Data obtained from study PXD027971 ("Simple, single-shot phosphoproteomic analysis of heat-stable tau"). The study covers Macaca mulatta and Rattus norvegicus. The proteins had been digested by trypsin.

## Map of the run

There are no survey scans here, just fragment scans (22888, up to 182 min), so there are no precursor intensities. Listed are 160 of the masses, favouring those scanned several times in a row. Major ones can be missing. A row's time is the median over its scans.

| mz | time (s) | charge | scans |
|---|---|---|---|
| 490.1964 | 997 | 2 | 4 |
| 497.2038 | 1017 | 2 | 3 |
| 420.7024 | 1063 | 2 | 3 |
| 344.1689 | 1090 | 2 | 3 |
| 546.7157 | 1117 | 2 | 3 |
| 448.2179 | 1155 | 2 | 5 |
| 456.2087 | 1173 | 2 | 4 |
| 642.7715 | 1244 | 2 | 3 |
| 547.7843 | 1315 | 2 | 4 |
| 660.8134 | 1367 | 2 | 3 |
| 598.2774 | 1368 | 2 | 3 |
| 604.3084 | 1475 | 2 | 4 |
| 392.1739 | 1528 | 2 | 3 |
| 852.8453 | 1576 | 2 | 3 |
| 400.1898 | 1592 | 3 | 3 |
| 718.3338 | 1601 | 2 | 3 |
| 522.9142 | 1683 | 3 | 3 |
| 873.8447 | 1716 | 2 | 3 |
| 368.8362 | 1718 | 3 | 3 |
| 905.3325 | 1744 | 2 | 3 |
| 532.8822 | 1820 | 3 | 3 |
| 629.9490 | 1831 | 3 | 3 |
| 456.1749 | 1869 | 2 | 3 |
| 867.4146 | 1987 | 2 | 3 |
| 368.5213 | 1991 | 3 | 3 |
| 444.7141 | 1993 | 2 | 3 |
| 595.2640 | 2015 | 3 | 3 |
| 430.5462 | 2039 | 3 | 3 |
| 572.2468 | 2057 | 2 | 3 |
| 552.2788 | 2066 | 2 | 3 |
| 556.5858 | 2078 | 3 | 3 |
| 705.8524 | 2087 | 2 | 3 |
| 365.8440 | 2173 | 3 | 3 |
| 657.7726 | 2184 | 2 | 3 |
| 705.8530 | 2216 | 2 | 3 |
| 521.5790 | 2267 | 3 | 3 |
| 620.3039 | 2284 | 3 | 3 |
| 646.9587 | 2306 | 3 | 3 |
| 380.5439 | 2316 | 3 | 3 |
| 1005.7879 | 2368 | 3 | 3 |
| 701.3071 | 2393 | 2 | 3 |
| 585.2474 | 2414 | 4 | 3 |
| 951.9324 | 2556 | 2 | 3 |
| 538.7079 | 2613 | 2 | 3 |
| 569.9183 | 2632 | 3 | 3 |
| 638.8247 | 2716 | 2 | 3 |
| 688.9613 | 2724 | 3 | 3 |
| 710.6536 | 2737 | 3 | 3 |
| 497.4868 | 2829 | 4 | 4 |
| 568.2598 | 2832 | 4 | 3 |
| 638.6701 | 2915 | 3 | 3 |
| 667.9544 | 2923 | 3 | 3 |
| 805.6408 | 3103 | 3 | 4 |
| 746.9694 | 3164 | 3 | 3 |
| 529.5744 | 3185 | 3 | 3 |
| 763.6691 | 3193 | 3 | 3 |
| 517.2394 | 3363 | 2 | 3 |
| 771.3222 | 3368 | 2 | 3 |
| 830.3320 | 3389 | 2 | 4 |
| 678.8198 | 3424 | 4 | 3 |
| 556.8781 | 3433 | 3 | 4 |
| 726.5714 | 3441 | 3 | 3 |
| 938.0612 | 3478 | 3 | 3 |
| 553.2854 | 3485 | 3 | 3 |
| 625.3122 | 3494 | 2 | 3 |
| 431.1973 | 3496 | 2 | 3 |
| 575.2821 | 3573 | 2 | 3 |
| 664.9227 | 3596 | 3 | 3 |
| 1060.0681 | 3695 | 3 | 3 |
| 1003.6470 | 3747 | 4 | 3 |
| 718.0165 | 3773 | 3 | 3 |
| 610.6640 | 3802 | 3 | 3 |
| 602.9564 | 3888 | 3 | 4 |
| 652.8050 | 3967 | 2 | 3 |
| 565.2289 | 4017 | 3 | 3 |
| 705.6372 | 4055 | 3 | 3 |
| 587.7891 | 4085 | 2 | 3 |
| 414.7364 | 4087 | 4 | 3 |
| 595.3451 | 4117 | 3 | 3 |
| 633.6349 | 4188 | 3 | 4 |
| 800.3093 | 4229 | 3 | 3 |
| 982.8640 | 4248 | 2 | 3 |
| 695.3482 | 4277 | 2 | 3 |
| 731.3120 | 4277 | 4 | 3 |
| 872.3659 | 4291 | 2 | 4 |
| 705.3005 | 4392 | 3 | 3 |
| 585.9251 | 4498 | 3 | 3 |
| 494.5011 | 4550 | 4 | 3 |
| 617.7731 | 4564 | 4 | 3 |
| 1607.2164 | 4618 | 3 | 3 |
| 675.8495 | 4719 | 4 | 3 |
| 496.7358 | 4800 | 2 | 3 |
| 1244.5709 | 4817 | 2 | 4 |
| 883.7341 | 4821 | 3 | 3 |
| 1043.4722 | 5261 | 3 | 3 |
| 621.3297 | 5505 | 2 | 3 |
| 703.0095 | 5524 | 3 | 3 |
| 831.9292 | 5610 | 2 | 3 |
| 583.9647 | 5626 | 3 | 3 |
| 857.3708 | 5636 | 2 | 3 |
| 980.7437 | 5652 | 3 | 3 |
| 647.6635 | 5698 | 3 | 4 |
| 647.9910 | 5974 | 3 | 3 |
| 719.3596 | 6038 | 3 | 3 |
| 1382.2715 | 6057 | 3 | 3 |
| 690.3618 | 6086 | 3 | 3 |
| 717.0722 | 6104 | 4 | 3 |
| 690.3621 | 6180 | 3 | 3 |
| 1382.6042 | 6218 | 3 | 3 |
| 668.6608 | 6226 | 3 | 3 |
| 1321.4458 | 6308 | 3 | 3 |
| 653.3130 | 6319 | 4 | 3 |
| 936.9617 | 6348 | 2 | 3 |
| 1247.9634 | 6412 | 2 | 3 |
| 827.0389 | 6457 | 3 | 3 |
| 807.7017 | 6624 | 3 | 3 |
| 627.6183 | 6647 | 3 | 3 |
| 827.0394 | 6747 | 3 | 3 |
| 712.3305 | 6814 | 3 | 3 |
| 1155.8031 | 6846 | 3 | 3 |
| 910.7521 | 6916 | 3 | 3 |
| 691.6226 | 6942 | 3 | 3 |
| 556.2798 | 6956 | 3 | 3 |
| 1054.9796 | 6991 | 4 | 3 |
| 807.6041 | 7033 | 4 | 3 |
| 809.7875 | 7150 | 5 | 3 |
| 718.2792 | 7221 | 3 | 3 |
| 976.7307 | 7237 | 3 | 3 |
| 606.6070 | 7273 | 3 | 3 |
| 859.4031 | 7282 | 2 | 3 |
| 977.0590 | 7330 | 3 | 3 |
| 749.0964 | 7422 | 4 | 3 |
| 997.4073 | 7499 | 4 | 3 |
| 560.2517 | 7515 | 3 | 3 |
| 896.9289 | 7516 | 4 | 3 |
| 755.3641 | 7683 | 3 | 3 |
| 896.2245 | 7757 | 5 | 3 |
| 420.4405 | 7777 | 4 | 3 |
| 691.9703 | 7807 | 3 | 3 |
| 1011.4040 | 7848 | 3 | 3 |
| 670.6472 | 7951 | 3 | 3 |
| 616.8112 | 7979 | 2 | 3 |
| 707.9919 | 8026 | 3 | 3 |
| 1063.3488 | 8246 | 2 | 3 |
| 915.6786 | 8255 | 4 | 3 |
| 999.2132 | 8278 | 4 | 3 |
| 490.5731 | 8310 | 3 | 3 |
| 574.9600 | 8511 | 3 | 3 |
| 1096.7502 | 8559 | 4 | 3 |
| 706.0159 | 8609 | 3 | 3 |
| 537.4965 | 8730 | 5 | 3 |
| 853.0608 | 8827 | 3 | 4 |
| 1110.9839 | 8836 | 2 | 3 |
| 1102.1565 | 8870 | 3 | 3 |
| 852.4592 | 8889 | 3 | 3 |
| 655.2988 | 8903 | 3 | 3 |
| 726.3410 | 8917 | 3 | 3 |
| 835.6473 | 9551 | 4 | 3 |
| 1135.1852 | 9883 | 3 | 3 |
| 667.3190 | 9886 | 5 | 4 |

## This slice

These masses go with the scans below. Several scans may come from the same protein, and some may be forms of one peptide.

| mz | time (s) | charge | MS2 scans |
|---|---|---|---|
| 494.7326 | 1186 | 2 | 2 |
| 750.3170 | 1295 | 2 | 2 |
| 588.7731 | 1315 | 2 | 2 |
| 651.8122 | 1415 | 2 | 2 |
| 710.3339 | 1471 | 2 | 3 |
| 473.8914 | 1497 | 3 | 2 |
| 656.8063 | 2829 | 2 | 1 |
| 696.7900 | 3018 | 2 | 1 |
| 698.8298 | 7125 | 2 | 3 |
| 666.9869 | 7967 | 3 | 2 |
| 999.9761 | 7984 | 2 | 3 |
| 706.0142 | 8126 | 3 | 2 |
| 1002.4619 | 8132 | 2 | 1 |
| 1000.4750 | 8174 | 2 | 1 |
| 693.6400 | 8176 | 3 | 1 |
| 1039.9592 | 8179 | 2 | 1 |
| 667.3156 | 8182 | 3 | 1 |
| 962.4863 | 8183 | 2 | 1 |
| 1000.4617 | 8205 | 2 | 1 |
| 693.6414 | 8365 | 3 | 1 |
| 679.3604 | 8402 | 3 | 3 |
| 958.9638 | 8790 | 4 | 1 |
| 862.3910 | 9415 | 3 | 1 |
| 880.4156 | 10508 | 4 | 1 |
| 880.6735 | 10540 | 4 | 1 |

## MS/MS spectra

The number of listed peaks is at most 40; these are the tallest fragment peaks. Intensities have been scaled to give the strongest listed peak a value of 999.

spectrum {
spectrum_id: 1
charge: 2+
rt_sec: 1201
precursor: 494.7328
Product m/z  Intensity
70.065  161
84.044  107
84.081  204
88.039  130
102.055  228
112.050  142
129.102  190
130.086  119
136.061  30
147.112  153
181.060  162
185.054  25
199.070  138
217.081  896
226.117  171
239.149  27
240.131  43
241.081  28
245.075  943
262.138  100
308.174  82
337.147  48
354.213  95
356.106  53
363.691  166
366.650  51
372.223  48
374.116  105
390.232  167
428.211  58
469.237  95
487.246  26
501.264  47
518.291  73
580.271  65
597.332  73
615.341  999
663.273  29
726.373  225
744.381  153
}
Putative peptide: DEEPQKDK (confidence 0.99)
Fragment assignments: y5 615.341 | b2 245.075 | a2 217.081 | imm(E) 102.055 | y6-H2O 726.373 | imm(K-NH3) 84.081 | y1-H2O 129.102 | int(PQ) 226.117 | y3 390.232 | y6-H2O²⁺ 363.691 | imm(P) 70.065 | y1 147.112 | y6 744.381 | a1 88.039 | y1-NH3 130.086 | imm(E-H2O) 84.044 | b3 374.116 | y2 262.138 | int(PQKD) 469.237 | int(PQK) 354.213 | y5²⁺ 308.174 | y5-H2O 597.332 | y4 518.291 | y7-H2O²⁺ 428.211 | b3-H2O 356.106 | y3-H2O 372.223 | y4-NH3 501.264

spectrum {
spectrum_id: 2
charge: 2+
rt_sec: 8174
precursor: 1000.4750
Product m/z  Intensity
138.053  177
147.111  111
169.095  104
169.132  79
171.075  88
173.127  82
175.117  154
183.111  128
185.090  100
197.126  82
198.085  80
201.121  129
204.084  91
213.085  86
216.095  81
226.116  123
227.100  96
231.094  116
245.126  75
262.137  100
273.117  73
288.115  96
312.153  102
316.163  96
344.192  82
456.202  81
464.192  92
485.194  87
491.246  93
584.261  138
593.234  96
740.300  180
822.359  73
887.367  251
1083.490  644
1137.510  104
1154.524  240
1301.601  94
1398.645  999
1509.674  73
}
Putative peptide: VTEGSQPFAPVFFQ[Deamidated]SDDK (confidence 0.99)
Fragment assignments: y12 1398.645 | y9 1083.490 | y7 887.367 | y10 1154.524 | y6 740.300 | b6-H2O 584.261 | b2 201.121 | b2-H2O 183.111 | int(QP) 226.116 | int(TE) 231.094 | y1 147.111 | int(AP) 169.095 | b3-H2O 312.153 | y2 262.137 | int(TEG) 288.115 | y5 593.234 | int(PFA) 316.163 | y11 1301.601 | y4 464.192 | int(TE-H2O) 213.085 | int(PVF) 344.192 | a2 173.127 | int(PV) 197.126 | b5-H2O 456.202 | int(SQ) 216.095 | int(SQ-H2O) 198.085 | int(PV-CO) 169.132 | int(PF) 245.126 | y13-NH3 1509.674 | int(GSQ) 273.117

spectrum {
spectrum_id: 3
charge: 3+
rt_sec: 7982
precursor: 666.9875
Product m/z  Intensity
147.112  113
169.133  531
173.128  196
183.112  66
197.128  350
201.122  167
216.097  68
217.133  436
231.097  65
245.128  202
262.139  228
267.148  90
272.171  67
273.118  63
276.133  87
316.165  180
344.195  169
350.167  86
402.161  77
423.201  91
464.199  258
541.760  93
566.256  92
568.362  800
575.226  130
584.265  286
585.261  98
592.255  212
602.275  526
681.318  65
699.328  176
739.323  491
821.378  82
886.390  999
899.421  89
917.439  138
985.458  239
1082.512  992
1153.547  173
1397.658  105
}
Compared with scan 2, this peptide measures about 0.99 Da lighter. Shared peaks include that scan's b2, y1, y2 and y4. Moved by the same mass: that scan's y7 to 886.390, y9 to 1082.512, y10 to 1153.547, y12 to 1397.658.
Putative peptide: VTEGSQPFAPVFFQSDDK (confidence 0.99)
Fragment assignments: y7 886.390 | y9 1082.512 | int(PV-CO) 169.133 | b6 602.275 | y6 739.323 | int(PF-CO) 217.133 | int(PV) 197.128 | b6-H2O 584.265 | y4 464.199 | y8 985.458 | y2 262.139 | y5 592.255 | int(PF) 245.128 | a2 173.128 | int(PFA) 316.165 | b7 699.328 | y10 1153.547 | int(PVF) 344.195 | b2 201.122 | b9 917.439 | y5-NH3 575.226 | y1 147.112 | y12 1397.658 | y9²⁺ 541.760 | int(FFQ) 423.201 | b9-H2O 899.421 | int(FQ) 276.133 | int(EGSQ) 402.161 | int(SQ) 216.097 | b2-H2O 183.112 | int(TE) 231.097 | b7-H2O 681.318 | int(GSQ) 273.118

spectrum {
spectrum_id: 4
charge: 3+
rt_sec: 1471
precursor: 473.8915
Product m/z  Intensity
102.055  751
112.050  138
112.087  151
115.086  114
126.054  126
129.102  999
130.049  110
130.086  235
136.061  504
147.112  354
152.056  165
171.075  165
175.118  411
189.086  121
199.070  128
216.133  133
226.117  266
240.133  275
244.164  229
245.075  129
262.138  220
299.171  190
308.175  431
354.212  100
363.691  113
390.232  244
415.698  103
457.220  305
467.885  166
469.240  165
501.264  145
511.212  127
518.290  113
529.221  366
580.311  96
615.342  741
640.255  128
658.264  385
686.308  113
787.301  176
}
Relative to scan 1, this peptide measures about 431.20 Da heavier. Recurring here: that scan's y1, y2, y3, y4, y5 and y5²⁺.
Putative peptide: ESSKDEEPQKDK (confidence 0.90)
Fragment assignments: y1-H2O 129.102 | a1 102.055 | y5 615.342 | y5²⁺ 308.175 | b6-H2O 658.264 | b5-H2O 529.221 | y1 147.112 | int(PQ) 226.117 | y3 390.232 | y1-NH3 130.086 | y2 262.138 | y5-H2O²⁺ 299.171 | b7-H2O 787.301 | prec-H2O³⁺ 467.885 | int(PQKD) 469.240 | y4-NH3 501.264 | int(SK) 216.133 | int(DE) 245.075 | b2-H2O 199.070 | a2 189.086 | y4 518.290 | y6-H2O²⁺ 363.691 | int(PQK) 354.212

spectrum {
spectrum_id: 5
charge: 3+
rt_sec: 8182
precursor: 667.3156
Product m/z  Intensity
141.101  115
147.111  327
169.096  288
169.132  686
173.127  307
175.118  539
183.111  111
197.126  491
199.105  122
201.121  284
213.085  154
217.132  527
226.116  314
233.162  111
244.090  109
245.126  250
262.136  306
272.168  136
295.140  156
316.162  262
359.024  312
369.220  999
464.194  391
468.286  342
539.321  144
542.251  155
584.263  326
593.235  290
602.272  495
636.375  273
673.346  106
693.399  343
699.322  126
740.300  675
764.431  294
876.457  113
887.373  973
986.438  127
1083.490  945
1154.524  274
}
The same neutral mass as scan 2, in a different charge state and at about the same time. Recurring here: scan 2's y1, y2, y4, y5, y6, y7, y9 and y10.
Putative peptide: VTEGSQPFAPVFFQ[Deamidated]SDDK (confidence 0.99)
Fragment assignments: y7 887.373 | y9 1083.490 | int(PV-CO) 169.132 | y6 740.300 | int(PF-CO) 217.132 | b6 602.272 | int(PV) 197.126 | y4 464.194 | y1 147.111 | b6-H2O 584.263 | int(QP) 226.116 | a2 173.127 | y2 262.136 | y5 593.235 | int(AP) 169.096 | b2 201.121 | y10 1154.524 | int(PFA) 316.162 | int(PF) 245.126 | int(FF) 295.140 | y9²⁺ 542.251 | y8 986.438 | b7 699.322 | int(AP-CO) 141.101 | b2-H2O 183.111

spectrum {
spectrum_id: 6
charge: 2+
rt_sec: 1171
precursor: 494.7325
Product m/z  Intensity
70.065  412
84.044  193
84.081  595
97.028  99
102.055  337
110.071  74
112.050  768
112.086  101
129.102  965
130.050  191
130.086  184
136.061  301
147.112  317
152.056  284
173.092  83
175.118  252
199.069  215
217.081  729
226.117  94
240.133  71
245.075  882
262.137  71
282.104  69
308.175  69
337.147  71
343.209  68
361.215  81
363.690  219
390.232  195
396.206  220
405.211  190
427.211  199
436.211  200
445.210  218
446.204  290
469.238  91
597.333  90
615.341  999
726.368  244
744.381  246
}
Same precursor as scan 1. Shared peaks include scan 1's b2, y1, y2, y3, y5, y5²⁺ and y6.
Putative peptide: DEEPQKDK (confidence 0.98)
Fragment assignments: y5 615.341 | y1-H2O 129.102 | b2 245.075 | a2 217.081 | imm(K-NH3) 84.081 | imm(P) 70.065 | imm(E) 102.055 | y1 147.112 | y6 744.381 | y6-H2O 726.368 | y6-H2O²⁺ 363.690 | y3 390.232 | imm(E-H2O) 84.044 | y1-NH3 130.086 | int(PQ) 226.117 | int(PQKD) 469.238 | y5-H2O 597.333 | y2 262.137 | y5²⁺ 308.175

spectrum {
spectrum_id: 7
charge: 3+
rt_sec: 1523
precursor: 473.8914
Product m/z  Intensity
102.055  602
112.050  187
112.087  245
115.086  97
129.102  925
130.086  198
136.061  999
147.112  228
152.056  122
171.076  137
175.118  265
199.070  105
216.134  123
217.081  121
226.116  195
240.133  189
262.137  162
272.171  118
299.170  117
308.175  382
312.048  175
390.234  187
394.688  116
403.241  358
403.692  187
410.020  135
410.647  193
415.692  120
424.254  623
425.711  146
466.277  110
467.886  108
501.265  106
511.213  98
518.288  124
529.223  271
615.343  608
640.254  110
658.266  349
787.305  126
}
The same precursor as scan 4. Shared peaks include that scan's y1, y2, y3, y4, y5 and y5²⁺.
Putative peptide: ESSKDEEPQKDK (confidence 0.99)
Fragment assignments: y1-H2O 129.102 | y5 615.343 | a1 102.055 | y5²⁺ 308.175 | b6-H2O 658.266 | b5-H2O 529.223 | y1 147.112 | y1-NH3 130.086 | y3 390.234 | y2 262.137 | b7-H2O 787.305 | y4 518.288 | b2 217.081 | y5-H2O²⁺ 299.170 | prec-H2O³⁺ 467.886 | y4-NH3 501.265 | b2-H2O 199.070

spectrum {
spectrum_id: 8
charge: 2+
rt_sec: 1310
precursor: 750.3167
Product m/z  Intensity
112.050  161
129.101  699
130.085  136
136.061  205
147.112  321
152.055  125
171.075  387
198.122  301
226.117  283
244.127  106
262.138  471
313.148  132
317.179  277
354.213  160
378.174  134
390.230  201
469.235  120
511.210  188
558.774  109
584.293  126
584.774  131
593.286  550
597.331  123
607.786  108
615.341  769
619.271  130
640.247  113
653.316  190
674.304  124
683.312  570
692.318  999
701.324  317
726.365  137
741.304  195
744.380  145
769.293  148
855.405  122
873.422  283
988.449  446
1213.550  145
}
Relative to scan 4, the neutral mass is about 79.97 Da heavier. The peaks in common include that scan's y1, y2, y3 and y5.
Putative peptide: ESS[Phospho]KDEEPQKDK (confidence 0.85) or ES[Phospho]SKDEEPQKDK (confidence 0.10)
These differ only in where the modification sits.
Fragment assignments under the best match: y5 615.341 | y1-H2O 129.101 | y10-H3PO4²⁺ 593.286 | y2 262.138 | y8 988.449 | y1 147.112 | prec-H3PO4²⁺ 701.324 | int(PQ-CO) 198.122 | int(PQ) 226.117 | y7 873.422 | y3 390.230 | prec-H2O²⁺ 741.304 | int(PQK) 354.213 | y6 744.380 | y6-H2O 726.365 | y1-NH3 130.085 | y5-H2O 597.331 | y7-H2O 855.405 | int(PQKD) 469.235 | y9²⁺ 558.774 | y2-H2O 244.127

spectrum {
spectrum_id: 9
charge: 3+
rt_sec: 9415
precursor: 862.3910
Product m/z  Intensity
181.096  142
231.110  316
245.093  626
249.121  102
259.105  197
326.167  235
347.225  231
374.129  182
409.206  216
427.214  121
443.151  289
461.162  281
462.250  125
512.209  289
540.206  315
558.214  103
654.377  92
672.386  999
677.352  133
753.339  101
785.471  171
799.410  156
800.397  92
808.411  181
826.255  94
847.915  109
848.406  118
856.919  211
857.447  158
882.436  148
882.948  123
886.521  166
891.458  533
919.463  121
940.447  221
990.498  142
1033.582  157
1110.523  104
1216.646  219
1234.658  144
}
Putative peptide: QFDSPMPSPFHGGS[Phospho]FTLPLDTVK (confidence 0.80) or QFDSPMPS[Phospho]PFHGGSFTLPLDTVK (confidence 0.05)
These differ only in where the modification sits.
Fragment assignments under the best match: y6 672.386 | y17-H3PO4²⁺ 891.458 | int(FT-H2O) 231.110 | b4-NH3 461.162 | int(PLD) 326.167 | y3 347.225 | y17²⁺ 940.447 | y12-H3PO4 1216.646 | b2-NH3 259.105 | b3-NH3 374.129 | y7 785.471 | y8 886.521 | y9 1033.582 | y15-H3PO4²⁺ 799.410 | y13-H3PO4²⁺ 677.352 | y4 462.250 | int(PLDT) 427.214 | y15²⁺ 848.406 | b5-NH3 558.214 | int(FT) 249.121 | y6-H2O 654.377

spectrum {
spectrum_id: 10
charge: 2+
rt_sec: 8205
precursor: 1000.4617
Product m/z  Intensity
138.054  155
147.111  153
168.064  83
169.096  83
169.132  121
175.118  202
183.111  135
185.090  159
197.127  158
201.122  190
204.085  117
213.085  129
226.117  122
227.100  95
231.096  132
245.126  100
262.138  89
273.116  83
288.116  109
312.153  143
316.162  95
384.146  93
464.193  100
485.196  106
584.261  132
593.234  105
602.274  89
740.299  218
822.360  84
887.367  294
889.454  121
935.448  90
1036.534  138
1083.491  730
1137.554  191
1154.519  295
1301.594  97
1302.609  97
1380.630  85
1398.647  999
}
The same neutral mass as scan 5, at another charge and at about the same time. The peaks in common include that scan's y1, y2, y4, y5, y6, y7, y9 and y10.
Putative peptide: VTEGSQPFAPVFFQ[Deamidated]SDDK (confidence 0.99)
Fragment assignments: y12 1398.647 | y9 1083.491 | y10 1154.519 | y7 887.367 | y6 740.299 | b2 201.122 | int(PV) 197.127 | y1 147.111 | b3-H2O 312.153 | b2-H2O 183.111 | b6-H2O 584.261 | int(TE) 231.096 | int(TE-H2O) 213.085 | int(QP) 226.117 | int(PV-CO) 169.132 | int(TEG) 288.116 | y5 593.234 | y4 464.193 | int(PF) 245.126 | y11 1301.594 | int(PFA) 316.162 | y2 262.138 | b6 602.274 | y12-H2O 1380.630 | int(GSQ) 273.116 | int(AP) 169.096

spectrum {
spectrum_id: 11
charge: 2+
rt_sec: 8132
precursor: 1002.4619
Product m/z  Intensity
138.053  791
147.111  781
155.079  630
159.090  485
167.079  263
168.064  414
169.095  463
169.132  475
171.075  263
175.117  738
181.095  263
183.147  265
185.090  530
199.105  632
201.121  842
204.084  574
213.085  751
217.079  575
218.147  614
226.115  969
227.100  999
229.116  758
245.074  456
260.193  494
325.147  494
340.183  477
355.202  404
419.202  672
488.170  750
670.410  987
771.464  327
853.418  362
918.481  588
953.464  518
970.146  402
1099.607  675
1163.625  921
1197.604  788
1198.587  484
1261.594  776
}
Putative peptide: DEWGLAAPIS[Phospho]PGPLTPM[Oxidation]R (confidence 0.75) or DEWGLAAPISPGPLT[Phospho]PM[Oxidation]R (confidence 0.15)
These differ only in where the modification sits.
Fragment assignments under the best match: y11-H3PO4 1163.625 | y11 1261.594 | b4 488.170 | y1 175.117 | y3 419.202 | a2 217.079 | b9 953.464 | imm(W) 159.090 | b2 245.074 | y3-CH4SO 355.202

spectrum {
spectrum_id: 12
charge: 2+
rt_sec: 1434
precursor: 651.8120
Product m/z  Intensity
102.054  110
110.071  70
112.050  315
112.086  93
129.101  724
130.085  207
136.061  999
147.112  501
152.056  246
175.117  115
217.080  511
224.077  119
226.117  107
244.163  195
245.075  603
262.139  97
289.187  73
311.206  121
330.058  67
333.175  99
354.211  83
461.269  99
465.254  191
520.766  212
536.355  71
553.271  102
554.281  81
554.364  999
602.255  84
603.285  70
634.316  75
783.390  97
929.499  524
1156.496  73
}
Compared with scan 1, this peptide measures about 314.16 Da heavier. Recurring here: that scan's b2, y1 and y2. Shifted by that mass, divided by the ion's charge: scan 1's y5 to 929.499 (y8 here), y5²⁺ to 465.254 (y8²⁺ here).
Putative peptide: DEEPQKDKADK (confidence 0.99)
Fragment assignments: y1-H2O 129.101 | b2 245.075 | y8 929.499 | a2 217.080 | y1 147.112 | y9-H2O²⁺ 520.766 | y1-NH3 130.085 | y8²⁺ 465.254 | imm(E) 102.054 | y4 461.269 | y3 333.175 | y2 262.139 | int(PQK) 354.211 | b10 1156.496

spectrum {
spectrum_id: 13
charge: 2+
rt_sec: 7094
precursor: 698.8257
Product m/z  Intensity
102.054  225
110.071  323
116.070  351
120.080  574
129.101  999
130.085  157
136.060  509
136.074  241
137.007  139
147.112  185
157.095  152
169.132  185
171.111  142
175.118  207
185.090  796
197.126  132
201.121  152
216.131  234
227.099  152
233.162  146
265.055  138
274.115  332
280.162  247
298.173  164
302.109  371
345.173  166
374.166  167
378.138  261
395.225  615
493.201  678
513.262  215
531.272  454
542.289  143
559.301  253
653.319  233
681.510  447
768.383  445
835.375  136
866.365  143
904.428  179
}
Putative peptide: DWFIEM[Oxidation]PVESK (confidence 0.90)
Fragment assignments: y1-H2O 129.101 | imm(F) 120.080 | b2 302.109 | a2 274.115 | y5 559.301 | y2-H2O 216.131 | imm(E) 102.054 | y1 147.112 | y3-H2O 345.173 | y1-NH3 130.085 | y7 835.375

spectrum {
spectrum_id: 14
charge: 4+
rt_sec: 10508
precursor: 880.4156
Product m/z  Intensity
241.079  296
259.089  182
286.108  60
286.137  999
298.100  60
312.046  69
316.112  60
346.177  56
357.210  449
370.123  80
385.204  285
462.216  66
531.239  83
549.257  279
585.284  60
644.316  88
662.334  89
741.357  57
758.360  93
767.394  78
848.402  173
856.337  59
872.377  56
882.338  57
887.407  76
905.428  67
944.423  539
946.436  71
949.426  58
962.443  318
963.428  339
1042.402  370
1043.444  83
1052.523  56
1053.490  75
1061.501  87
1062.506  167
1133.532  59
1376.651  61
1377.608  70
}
Putative peptide: VADVPVSEATTVLGDVHS[Phospho]PAVEGFVGENISGEEK (confidence 0.25) or VADVPVSEATTVLGDVHSPAVEGFVGENIS[Phospho]GEEK (confidence 0.15) or VADVPVS[Phospho]EATTVLGDVHSPAVEGFVGENISGEEK (confidence 0.10) or VADVPVSEAT[Phospho]TVLGDVHSPAVEGFVGENISGEEK (confidence 0.05) or something else (confidence 0.45)
These differ only in where the modification sits.
Fragment assignments under the best match: b3 286.137 | y9-H2O 944.423 | a4 357.210 | y9 962.443 | int(EE-H2O) 241.079 | b4 385.204 | y5 549.257 | int(EE) 259.089 | y7-H2O 758.360 | y6 662.334 | y6-H2O 644.316 | y10 1061.501 | y5-H2O 531.239 | y8-H2O 887.407 | y13-NH3 1377.608 | y8 905.428 | y4 462.216 | y13-H2O 1376.651 | int(PVSEAT) 585.284 | int(GEE) 316.112 | int(GEE-H2O) 298.100 | b11-H2O 1052.523

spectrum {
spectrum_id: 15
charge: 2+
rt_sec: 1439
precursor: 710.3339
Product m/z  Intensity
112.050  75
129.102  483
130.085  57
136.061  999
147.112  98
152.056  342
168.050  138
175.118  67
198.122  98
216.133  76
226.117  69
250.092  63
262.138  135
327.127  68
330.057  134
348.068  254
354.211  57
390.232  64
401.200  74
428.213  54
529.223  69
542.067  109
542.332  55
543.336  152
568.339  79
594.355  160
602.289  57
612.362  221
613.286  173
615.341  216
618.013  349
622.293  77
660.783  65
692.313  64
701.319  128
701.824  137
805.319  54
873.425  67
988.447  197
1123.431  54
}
Same neutral mass as scan 4, at another charge. Recurring here: scan 4's y1, y2, y3 and y5.
Putative peptide: ESSKDEEPQKDK (confidence 0.99)
Fragment assignments: y1-H2O 129.102 | y5 615.341 | y8 988.447 | prec-H2O²⁺ iso1 701.824 | y2 262.138 | prec-H2O²⁺ 701.319 | y1 147.112 | b5-H2O 529.223 | y7 873.425 | y3 390.232 | int(PQK) 354.211 | y1-NH3 130.085 | y10²⁺ 602.289 | b7 805.319 | y7-H2O²⁺ 428.213

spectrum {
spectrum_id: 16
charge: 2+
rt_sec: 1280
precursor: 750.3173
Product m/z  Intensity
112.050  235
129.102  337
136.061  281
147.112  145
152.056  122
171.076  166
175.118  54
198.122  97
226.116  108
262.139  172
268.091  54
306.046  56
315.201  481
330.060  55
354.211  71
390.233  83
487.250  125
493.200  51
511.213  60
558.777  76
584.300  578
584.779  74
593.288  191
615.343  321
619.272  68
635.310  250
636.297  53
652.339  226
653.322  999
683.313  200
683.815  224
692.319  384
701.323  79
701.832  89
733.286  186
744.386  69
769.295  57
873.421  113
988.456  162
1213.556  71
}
The same precursor as scan 8. Recurring here: scan 8's y1, y2, y3, y5, y6, y7, y8 and y9²⁺.
Putative peptide: ESS[Phospho]KDEEPQKDK (confidence 0.90) or ES[Phospho]SKDEEPQKDK (confidence 0.05)
These differ only in where the modification sits.
Fragment assignments under the best match: y1-H2O 129.102 | y5 615.343 | y10-H3PO4²⁺ 593.288 | y2 262.139 | y8 988.456 | y1 147.112 | y7 873.421 | y3 390.233 | prec-H3PO4²⁺ 701.323 | y9²⁺ 558.777 | y6 744.386

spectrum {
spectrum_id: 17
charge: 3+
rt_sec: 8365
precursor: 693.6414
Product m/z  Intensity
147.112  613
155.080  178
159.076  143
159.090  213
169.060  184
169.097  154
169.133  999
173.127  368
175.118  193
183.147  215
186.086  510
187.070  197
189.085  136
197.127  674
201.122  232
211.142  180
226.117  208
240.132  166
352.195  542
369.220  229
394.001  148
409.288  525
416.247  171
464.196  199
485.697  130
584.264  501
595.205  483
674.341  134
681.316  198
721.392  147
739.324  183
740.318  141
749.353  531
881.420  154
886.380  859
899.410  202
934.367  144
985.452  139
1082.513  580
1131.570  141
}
Against scan 3, the neutral mass is about 79.96 Da heavier. Shared peaks include that scan's b2, y1, y4, y6, y7, y8 and y9.
Putative peptide: VTEGS[Phospho]QPFAPVFFQSDDK (confidence 0.98)
Fragment assignments: y7 886.380 | y1 147.112 | y9 1082.513 | b6-H3PO4 584.264 | a2 173.127 | b2 201.122 | b9-H3PO4 899.410 | y4 464.196 | b7-H3PO4 681.316 | y6 739.324 | y8 985.452 | y3²⁺ 189.085

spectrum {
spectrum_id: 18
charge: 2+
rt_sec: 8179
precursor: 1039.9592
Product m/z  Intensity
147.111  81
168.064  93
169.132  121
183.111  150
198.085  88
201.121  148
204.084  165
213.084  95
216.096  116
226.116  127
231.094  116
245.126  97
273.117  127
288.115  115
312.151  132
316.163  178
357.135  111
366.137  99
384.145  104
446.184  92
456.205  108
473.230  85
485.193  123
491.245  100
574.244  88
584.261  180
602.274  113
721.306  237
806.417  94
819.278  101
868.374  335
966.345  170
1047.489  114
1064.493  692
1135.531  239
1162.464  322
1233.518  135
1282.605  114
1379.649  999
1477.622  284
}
Against scan 3, the neutral mass is about 79.96 Da heavier. The peaks in common include scan 3's b2, b6 and y1. Moved by the same mass: that scan's y6 to 819.278, y7 to 966.345, y9 to 1162.464, y10 to 1233.518, y12 to 1477.622.
Putative peptide: VTEGSQPFAPVFFQS[Phospho]DDK (confidence 0.99)
Fragment assignments: y12-H3PO4 1379.649 | y9-H3PO4 1064.493 | y7-H3PO4 868.374 | y9 1162.464 | y12 1477.622 | y10-H3PO4 1135.531 | y6-H3PO4 721.306 | b6-H2O 584.261 | int(PFA) 316.163 | y7 966.345 | b2-H2O 183.111 | b2 201.121 | y10 1233.518 | b3-H2O 312.151 | int(QP) 226.116 | int(GSQ) 273.117 | int(SQ) 216.096 | int(TE) 231.094 | int(TEG) 288.115 | y11-H3PO4 1282.605 | b6 602.274 | b5-H2O 456.205 | y6 819.278 | int(PF) 245.126 | int(TE-H2O) 213.084 | y4-H3PO4 446.184 | int(SQ-H2O) 198.085 | y5-H3PO4 574.244 | y1 147.111

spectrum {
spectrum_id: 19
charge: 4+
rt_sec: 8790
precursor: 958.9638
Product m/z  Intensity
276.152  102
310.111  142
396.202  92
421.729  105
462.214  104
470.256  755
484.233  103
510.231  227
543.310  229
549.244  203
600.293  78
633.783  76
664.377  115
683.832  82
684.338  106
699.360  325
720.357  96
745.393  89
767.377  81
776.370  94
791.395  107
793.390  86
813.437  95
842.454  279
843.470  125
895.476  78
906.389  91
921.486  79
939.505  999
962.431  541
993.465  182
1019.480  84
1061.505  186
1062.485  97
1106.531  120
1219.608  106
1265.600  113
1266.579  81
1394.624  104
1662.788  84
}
Putative peptide: ADKVADVPVSEATTVLGDVHS[Phospho]PAVEGFVGENISGEEK (confidence 0.40) or ADKVADVPVS[Phospho]EATTVLGDVHSPAVEGFVGENISGEEK (confidence 0.30) or ADKVADVPVSEAT[Phospho]TVLGDVHSPAVEGFVGENISGEEK (confidence 0.10) or ADKVADVPVSEATT[Phospho]VLGDVHSPAVEGFVGENISGEEK (confidence 0.10)
These differ only in where the modification sits.
Fragment assignments under the best match: y9 962.431 | b7 699.360 | y5 549.244 | y10 1061.505 | b14-H2O²⁺ iso1 684.338 | y4 462.214 | y13 1394.624 | int(PVSEA) 484.233 | y2 276.152 | y7 776.370 | y17-NH3²⁺ 906.389 | b14-H2O²⁺ 683.832 | y24-H2O²⁺ 1266.579 | b6 600.293 | b9 895.476

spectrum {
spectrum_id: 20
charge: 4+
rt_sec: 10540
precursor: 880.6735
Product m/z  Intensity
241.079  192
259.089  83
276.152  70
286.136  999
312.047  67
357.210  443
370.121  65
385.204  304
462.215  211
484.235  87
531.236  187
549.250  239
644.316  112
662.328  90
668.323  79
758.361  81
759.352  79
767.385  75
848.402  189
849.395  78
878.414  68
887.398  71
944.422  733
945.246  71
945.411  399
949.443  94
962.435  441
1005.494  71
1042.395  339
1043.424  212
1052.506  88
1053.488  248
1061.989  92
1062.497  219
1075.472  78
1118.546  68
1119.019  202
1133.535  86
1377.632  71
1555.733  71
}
Putative peptide: VADVPVSEATTVLGDVHS[Phospho]PAVEGFVGENISGEEK picked at isotope +1 (confidence 0.30) or VADVPVSEATTVLGDVHSPAVEGFVGENIS[Phospho]GEEK picked at isotope +1 (confidence 0.10) or VADVPVS[Phospho]EATTVLGDVHSPAVEGFVGENISGEEK picked at isotope +1 (confidence 0.10) or VADVPVSEAT[Phospho]TVLGDVHSPAVEGFVGENISGEEK picked at isotope +1 (confidence 0.05) or something else (confidence 0.45)
These differ only in where the modification sits.
Fragment assignments under the best match: b3 286.136 | y9-H2O 944.422 | a4 357.210 | y9 962.435 | y9-NH3 945.411 | b4 385.204 | y5 549.250 | y4 462.215 | int(EE-H2O) 241.079 | y5-H2O 531.236 | y6-H2O 644.316 | y6 662.328 | b11-H2O 1052.506 | int(PVSEA) 484.235 | int(EE) 259.089 | y7-H2O 758.361 | y8-H2O 887.398 | y2 276.152

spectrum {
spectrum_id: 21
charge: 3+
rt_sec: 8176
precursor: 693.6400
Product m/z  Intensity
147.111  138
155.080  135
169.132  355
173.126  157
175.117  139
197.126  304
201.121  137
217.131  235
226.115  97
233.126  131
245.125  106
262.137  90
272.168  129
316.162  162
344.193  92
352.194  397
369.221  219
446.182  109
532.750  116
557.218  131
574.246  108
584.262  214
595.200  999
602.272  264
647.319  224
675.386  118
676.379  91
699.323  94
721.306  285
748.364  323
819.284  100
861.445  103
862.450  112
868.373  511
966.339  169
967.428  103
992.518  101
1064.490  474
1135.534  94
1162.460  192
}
Same neutral mass as scan 18, in a different charge state and at about the same time. Recurring here: scan 18's b2, b6, y1, y6 and y9.
Putative peptide: VTEGSQPFAPVFFQS[Phospho]DDK (confidence 0.99)
Fragment assignments: y7-H3PO4 868.373 | y9-H3PO4 1064.490 | y6-H3PO4 721.306 | b6 602.272 | b6-H2O 584.262 | y9 1162.460 | int(PFA) 316.162 | a2 173.126 | y1 147.111 | b2 201.121 | y9-H3PO4²⁺ 532.750 | y4-H3PO4 446.182 | y5-H3PO4 574.246 | y6 819.284 | y10-H3PO4 1135.534 | b7 699.323 | int(PVF) 344.193 | y2 262.137

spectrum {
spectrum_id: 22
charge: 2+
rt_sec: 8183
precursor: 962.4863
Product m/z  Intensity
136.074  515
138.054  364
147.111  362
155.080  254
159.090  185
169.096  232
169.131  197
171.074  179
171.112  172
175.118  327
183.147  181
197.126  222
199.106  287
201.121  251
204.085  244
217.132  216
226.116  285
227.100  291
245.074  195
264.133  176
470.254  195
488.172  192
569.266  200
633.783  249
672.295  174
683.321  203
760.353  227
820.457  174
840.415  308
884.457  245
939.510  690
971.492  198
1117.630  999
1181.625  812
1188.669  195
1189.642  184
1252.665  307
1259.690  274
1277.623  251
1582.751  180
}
Putative peptide: DEWGLAAPISPGPLTPM[Oxidation]R (confidence 0.90)
Fragment assignments: y11-CH4SO 1117.630 | y11 1181.625 | y1 175.118 | y12 1252.665 | y8 884.457 | y9 971.492 | b2 245.074 | y12-CH4SO 1188.669 | b4 488.172 | imm(W) 159.090 | b6 672.295 | y8-CH4SO 820.457

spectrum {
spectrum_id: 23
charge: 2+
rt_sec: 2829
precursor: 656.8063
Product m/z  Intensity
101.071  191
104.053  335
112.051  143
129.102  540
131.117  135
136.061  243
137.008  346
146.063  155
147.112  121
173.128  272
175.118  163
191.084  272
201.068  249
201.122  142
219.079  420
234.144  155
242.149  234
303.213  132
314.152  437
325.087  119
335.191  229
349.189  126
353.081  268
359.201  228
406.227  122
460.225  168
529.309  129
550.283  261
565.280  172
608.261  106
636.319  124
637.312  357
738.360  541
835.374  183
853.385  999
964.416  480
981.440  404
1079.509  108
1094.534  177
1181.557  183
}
Putative peptide: MSLQDTSGSATSK (confidence 0.99)
Fragment assignments: y9 853.385 | y8 738.360 | y1-H2O 129.102 | y10-NH3 964.416 | b3-H2O 314.152 | b2 219.079 | y10 981.440 | y7 637.312 | imm(M) 104.053 | int(SL-CO) 173.128 | a2 191.084 | y6 550.283 | b2-H2O 201.068 | int(LQ) 242.149 | y3 335.191 | imm(Q) 101.071 | y9-H2O 835.374 | y12 1181.557 | y11 1094.534 | b4 460.225 | y2 234.144 | int(SL) 201.122 | y4 406.227 | y1 147.112

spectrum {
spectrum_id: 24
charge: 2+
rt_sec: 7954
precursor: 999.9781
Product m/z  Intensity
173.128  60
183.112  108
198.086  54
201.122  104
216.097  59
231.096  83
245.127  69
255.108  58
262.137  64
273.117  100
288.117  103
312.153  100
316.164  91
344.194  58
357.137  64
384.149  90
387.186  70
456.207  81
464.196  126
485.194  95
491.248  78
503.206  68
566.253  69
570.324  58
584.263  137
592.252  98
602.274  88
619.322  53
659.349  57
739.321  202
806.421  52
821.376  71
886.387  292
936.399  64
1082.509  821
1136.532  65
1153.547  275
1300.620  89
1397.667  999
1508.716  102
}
The same neutral mass as scan 3, in a different charge state and at about the same time. The peaks in common include scan 3's y2, y4, y5, y6, y7, y9, y10 and y12.
Putative peptide: VTEGSQPFAPVFFQSDDK (confidence 0.99)
Fragment assignments: y12 1397.667 | y9 1082.509 | y7 886.387 | y10 1153.547 | y6 739.321 | b6-H2O 584.263 | y4 464.196 | b2-H2O 183.112 | b2 201.122 | int(TEG) 288.117 | int(GSQ) 273.117 | b3-H2O 312.153 | y5 592.252 | int(PFA) 316.164 | y11 1300.620 | b6 602.274 | int(TE) 231.096 | b5-H2O 456.207 | b4 387.186 | int(PF) 245.127 | y2 262.137 | a2 173.128 | int(SQ) 216.097 | int(GSQ-H2O) 255.108 | int(PVF) 344.194 | int(PFAPVF) 659.349 | int(SQ-H2O) 198.086 | int(PVFFQ) 619.322

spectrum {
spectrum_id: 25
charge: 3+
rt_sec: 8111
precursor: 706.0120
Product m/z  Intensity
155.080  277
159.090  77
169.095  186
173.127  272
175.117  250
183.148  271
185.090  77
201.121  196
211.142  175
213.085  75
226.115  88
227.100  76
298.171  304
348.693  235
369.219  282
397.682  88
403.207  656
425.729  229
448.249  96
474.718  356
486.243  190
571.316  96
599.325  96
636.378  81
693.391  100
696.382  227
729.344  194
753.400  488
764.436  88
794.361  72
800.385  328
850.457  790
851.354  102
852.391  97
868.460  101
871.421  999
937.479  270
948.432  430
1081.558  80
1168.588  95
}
Putative peptide: KDEWGLAAPISPGPLT[Phospho]PMR (confidence 0.99)
Fragment assignments: b8 871.421 | y8-H3PO4 850.457 | y3 403.207 | y7-H3PO4 753.400 | y8 948.432 | y8²⁺ 474.718 | b7 800.385 | int(PG) 155.080 | int(IS-CO) 173.127 | int(PI-CO) 183.148 | y9-H3PO4 937.479 | y1 175.117 | y6-H3PO4²⁺ 348.693 | y8-H3PO4²⁺ 425.729 | y6-H3PO4 696.382 | int(IS) 201.121 | b6 729.344 | y4-H3PO4 486.243 | int(AP) 169.095 | int(PI) 211.142 | y5-H3PO4 599.325 | b11 1168.588 | b2-H2O 226.115 | y6²⁺ 397.682 | b10 1081.558 | imm(W) 159.090 | int(SP) 185.090 | b2-NH3 227.100 | y6 794.361

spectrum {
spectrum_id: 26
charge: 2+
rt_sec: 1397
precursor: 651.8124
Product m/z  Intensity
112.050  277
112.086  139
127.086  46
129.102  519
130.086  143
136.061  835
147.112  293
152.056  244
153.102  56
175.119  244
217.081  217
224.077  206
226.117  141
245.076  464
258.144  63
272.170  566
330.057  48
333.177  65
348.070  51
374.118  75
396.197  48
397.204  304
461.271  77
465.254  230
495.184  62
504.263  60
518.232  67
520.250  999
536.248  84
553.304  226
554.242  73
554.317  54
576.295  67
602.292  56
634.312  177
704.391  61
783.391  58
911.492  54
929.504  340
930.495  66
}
The same precursor as scan 12. Shared peaks include scan 12's b2, y1, y3, y4, y8 and y8²⁺.
Putative peptide: DEEPQKDKADK (confidence 0.99)
Fragment assignments: y1-H2O 129.102 | b2 245.076 | y8 929.504 | y1 147.112 | y8²⁺ 465.254 | a2 217.081 | y1-NH3 130.086 | y4 461.271 | b3 374.118 | y5 576.295 | y3 333.177 | y6 704.391 | y8-H2O 911.492

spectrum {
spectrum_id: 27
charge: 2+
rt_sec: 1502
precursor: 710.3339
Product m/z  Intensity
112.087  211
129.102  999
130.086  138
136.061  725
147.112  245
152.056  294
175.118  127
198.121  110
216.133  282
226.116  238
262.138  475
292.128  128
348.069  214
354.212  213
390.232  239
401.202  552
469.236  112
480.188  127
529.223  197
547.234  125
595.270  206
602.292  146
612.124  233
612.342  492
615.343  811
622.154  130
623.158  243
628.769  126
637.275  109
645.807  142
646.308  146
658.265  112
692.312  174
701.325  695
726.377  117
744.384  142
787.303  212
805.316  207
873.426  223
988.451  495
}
The same precursor as scan 15. Recurring here: scan 15's b7, y1, y2, y3, y5, y7, y8 and y10²⁺.
Putative peptide: ESSKDEEPQKDK (confidence 0.99)
Fragment assignments: y1-H2O 129.102 | y5 615.343 | prec-H2O²⁺ 701.325 | y8 988.451 | y2 262.138 | int(SK) 216.133 | y1 147.112 | y3 390.232 | int(PQ) 226.116 | y7 873.426 | int(PQK) 354.212 | b7-H2O 787.303 | b7 805.316 | b5-H2O 529.223 | y10²⁺ 602.292 | y11²⁺ iso1 646.308 | y6 744.384 | y11²⁺ 645.807 | y1-NH3 130.086 | b11-NH3²⁺ 628.769 | b5 547.234 | y6-H2O 726.377 | int(PQKD) 469.236 | b6-H2O 658.265 | int(PQ-CO) 198.121 | b11²⁺ 637.275

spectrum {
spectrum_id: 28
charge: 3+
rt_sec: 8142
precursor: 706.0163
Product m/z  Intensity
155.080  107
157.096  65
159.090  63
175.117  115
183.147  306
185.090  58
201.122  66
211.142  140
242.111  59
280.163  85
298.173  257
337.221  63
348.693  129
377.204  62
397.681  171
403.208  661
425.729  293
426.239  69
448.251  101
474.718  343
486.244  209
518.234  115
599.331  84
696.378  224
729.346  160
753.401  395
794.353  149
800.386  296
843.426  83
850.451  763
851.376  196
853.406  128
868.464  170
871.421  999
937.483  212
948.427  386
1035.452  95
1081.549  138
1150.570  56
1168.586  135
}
The same precursor as scan 25. The peaks in common include that scan's b10, b11, y1, y3, y6, y6²⁺, y8 and y8²⁺.
Putative peptide: KDEWGLAAPISPGPLT[Phospho]PMR (confidence 0.99)
Fragment assignments: b8 871.421 | y8-H3PO4 850.451 | y3 403.208 | y7-H3PO4 753.401 | y8 948.427 | y8²⁺ 474.718 | int(PI-CO) 183.147 | b7 800.386 | y8-H3PO4²⁺ 425.729 | int(PIS) 298.173 | y6-H3PO4 696.378 | y9-H3PO4 937.483 | y4-H3PO4 486.244 | y7 851.376 | y6²⁺ 397.681 | b6 729.346 | y6 794.353 | int(PI) 211.142 | b10 1081.549 | b11 1168.586 | y6-H3PO4²⁺ 348.693 | b8-H2O 853.406 | y9²⁺ 518.234 | y1 175.117 | int(PG) 155.080 | y9 1035.452 | int(PIS-H2O) 280.163 | y5-H3PO4 599.331 | a8 843.426 | int(IS) 201.122 | int(SP-CO) 157.096 | imm(W) 159.090 | y7-H3PO4²⁺ 377.204 | int(SPG) 242.111 | int(SP) 185.090 | b11-H2O 1150.570

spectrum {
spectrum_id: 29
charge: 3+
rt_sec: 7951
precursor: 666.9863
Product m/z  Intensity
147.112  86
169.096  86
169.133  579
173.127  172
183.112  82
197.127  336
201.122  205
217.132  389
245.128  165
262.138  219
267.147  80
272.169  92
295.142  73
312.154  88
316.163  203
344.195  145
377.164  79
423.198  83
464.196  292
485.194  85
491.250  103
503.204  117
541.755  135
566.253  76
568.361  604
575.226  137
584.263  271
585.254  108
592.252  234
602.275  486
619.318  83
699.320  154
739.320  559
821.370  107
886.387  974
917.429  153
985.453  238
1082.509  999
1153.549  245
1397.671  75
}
Same precursor as scan 3. Shared peaks include scan 3's y5, y6, y7, y8, y9, y9²⁺, y10 and y12.
Putative peptide: VTEGSQPFAPVFFQSDDK (confidence 0.99)
Fragment assignments: y9 1082.509 | y7 886.387 | int(PV-CO) 169.133 | y6 739.320 | b6 602.275 | int(PF-CO) 217.132 | int(PV) 197.127 | y4 464.196 | b6-H2O 584.263 | y10 1153.549 | y8 985.453 | y5 592.252 | y2 262.138 | b2 201.122 | int(PFA) 316.163 | a2 173.127 | int(PF) 245.128 | b7 699.320 | b9 917.429 | int(PVF) 344.195 | y5-NH3 575.226 | y9²⁺ 541.755 | b6-NH3 585.254 | b3-H2O 312.154 | y1 147.112 | int(AP) 169.096 | int(PVFFQ) 619.318 | int(FFQ) 423.198 | b2-H2O 183.112 | int(FF-CO) 267.147 | y3 377.164 | y12 1397.671 | int(FF) 295.142

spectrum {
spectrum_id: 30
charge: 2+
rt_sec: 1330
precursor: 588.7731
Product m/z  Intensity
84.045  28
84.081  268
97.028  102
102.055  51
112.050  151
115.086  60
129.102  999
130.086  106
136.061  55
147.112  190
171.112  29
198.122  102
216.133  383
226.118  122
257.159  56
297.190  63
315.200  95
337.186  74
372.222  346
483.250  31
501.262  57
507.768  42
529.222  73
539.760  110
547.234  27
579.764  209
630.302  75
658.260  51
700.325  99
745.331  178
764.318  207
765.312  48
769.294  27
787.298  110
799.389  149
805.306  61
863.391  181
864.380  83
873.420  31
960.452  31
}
Against scan 15, this peptide measures about 243.12 Da lighter. Recurring here: that scan's b7 and y1. Moved by the same mass: that scan's y5 to 372.222 (y3 here), y7 to 630.302 (y5 here), y8 to 745.331 (y6 here).
Putative peptide: ESSKDEEPQK (confidence 0.99)
Fragment assignments: y1-H2O 129.102 | y3 372.222 | imm(K-NH3) 84.081 | prec-H2O²⁺ 579.764 | y1 147.112 | y6 745.331 | b7-H2O 787.298 | y1-NH3 130.086 | y5 630.302 | b5-H2O 529.222 | b7 805.306 | y4 501.262 | y2-H2O 257.159 | b6-H2O 658.260 | a1 102.055 | y4-H2O 483.250 | y8 960.452 | y7 873.420 | imm(E-H2O) 84.045 | b5 547.234

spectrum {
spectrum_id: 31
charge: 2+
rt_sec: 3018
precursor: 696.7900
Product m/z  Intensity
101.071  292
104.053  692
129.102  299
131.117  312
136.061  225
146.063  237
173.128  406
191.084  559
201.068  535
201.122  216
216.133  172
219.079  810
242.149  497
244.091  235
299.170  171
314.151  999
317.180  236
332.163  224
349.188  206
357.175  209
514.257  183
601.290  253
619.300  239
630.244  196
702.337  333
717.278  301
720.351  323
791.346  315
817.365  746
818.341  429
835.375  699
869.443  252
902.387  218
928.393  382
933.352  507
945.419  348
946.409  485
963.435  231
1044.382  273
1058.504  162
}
Compared with scan 23, the neutral mass is about 79.97 Da heavier. Recurring here: that scan's b2. Moved by the same mass: that scan's y6 to 630.244, y7 to 717.278, y9 to 933.352.
Putative peptide: MSLQDTSGSATS[Phospho]K (confidence 0.85) or MSLQDTSGSAT[Phospho]SK (confidence 0.10)
These differ only in where the modification sits.
Fragment assignments under the best match: b3-H2O 314.151 | b2 219.079 | y9-H3PO4 835.375 | imm(M) 104.053 | a2 191.084 | b2-H2O 201.068 | y9 933.352 | int(LQ) 242.149 | int(SL-CO) 173.128 | y8-H3PO4 720.351 | y7 717.278 | y1-H2O 129.102 | imm(Q) 101.071 | y10-NH3 1044.382 | y7-H3PO4 619.300 | y3-H3PO4 317.180 | int(QD) 244.091 | y10-H3PO4 963.435 | b3 332.163 | int(SL) 201.122 | int(LQD) 357.175 | y6 630.244 | y2-H3PO4 216.133

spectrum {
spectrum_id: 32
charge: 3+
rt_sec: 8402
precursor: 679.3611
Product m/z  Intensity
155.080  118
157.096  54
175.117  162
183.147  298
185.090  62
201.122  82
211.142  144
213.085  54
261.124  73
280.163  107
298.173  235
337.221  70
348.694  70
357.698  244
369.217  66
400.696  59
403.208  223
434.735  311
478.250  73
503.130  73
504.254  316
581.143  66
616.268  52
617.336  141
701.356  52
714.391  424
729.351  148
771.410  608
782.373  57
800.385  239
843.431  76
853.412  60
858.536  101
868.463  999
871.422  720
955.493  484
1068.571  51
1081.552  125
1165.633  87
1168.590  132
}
Against scan 25, the neutral mass is about 79.95 Da lighter. The peaks in common include that scan's b6, b7, b8, b10, b11, y1 and y3. Shifted by that mass, divided by the ion's charge: scan 25's y6 to 714.391, y6²⁺ to 357.698, y8 to 868.463, y8²⁺ to 434.735.
Putative peptide: KDEWGLAAPISPGPLTPMR (confidence 0.99)
Fragment assignments: y8 868.463 | b8 871.422 | y7 771.410 | y9 955.493 | y6 714.391 | y4 504.254 | y8²⁺ 434.735 | int(PI-CO) 183.147 | y6²⁺ 357.698 | b7 800.385 | int(PIS) 298.173 | y3 403.208 | y1 175.117 | b6 729.351 | int(PI) 211.142 | y5 617.336 | b11 1168.590 | b10 1081.552 | int(PG) 155.080 | int(PIS-H2O) 280.163 | y11 1165.633 | int(IS) 201.122 | a8 843.431 | y9²⁺ 478.250 | y6-H2O²⁺ 348.694 | int(SP) 185.090 | b8-H2O 853.412 | b7²⁺ 400.696 | b7-H2O 782.373 | int(SP-CO) 157.096 | b14-H2O²⁺ 701.356 | b5 616.268 | y10 1068.571

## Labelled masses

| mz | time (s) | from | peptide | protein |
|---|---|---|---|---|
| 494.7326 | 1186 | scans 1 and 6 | DEEPQKDK | Map2 |
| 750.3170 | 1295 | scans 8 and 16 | ESS[Phospho]KDEEPQKDK (site uncertain) | Map2 |
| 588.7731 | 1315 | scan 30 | ESSKDEEPQK | Map2 |
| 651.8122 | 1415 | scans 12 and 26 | DEEPQKDKADK | Map2 |
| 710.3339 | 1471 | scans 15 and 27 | ESSKDEEPQKDK | Map2 |
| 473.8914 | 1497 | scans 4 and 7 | ESSKDEEPQKDK | Map2 |
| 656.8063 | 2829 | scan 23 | MSLQDTSGSATSK | Map2 |
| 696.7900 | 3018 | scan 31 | MSLQDTSGSATS[Phospho]K (site uncertain) | Map2 |
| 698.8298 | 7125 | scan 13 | DWFIEM[Oxidation]PVESK | Map2 |
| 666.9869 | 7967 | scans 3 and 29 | VTEGSQPFAPVFFQSDDK | Map2 |
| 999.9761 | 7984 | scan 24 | VTEGSQPFAPVFFQSDDK | Map2 |
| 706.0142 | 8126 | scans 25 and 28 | KDEWGLAAPISPGPLT[Phospho]PMR | Map2 |
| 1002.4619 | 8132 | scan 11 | DEWGLAAPIS[Phospho]PGPLTPM[Oxidation]R (site uncertain) | Map2 |
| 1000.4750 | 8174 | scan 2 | VTEGSQPFAPVFFQ[Deamidated]SDDK | Map2 |
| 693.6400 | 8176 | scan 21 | VTEGSQPFAPVFFQS[Phospho]DDK | Map2 |
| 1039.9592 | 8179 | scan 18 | VTEGSQPFAPVFFQS[Phospho]DDK | Map2 |
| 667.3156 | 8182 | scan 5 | VTEGSQPFAPVFFQ[Deamidated]SDDK | Map2 |
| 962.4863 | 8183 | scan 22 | DEWGLAAPISPGPLTPM[Oxidation]R | Map2 |
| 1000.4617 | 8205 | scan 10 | VTEGSQPFAPVFFQ[Deamidated]SDDK | Map2 |
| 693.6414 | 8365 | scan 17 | VTEGS[Phospho]QPFAPVFFQSDDK | Map2 |
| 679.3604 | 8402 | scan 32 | KDEWGLAAPISPGPLTPMR | Map2 |
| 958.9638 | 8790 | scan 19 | ADKVADVPVSEATTVLGDVHS[Phospho]PAVEGFVGENISGEEK (site uncertain) | Map2 |
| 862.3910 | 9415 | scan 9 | QFDSPMPSPFHGGS[Phospho]FTLPLDTVK (site uncertain) | Map2 |
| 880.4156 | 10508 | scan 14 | VADVPVSEATTVLGDVHS[Phospho]PAVEGFVGENISGEEK (only a guess) | Map2, if the peptide is right |
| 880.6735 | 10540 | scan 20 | VADVPVSEATTVLGDVHS[Phospho]PAVEGFVGENISGEEK picked at isotope +1 (only a guess) | Map2, if the peptide is right |

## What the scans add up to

- Scans 1, 2, 3, 4, 5, 6, 7, 8, 9, 10, 11, 12, 13, 15, 16, 17, 18, 19, 21, 22, 23, 24, 25, 26, 27, 28, 29, 30, 31 and 32: 11 peptides of Microtubule-associated protein 2 (Map2, P15146, Rattus norvegicus). These scans cover residues 264-293, 308-330 and 334-413 of its 1861 residues. Scans 14 and 20 may belong here too.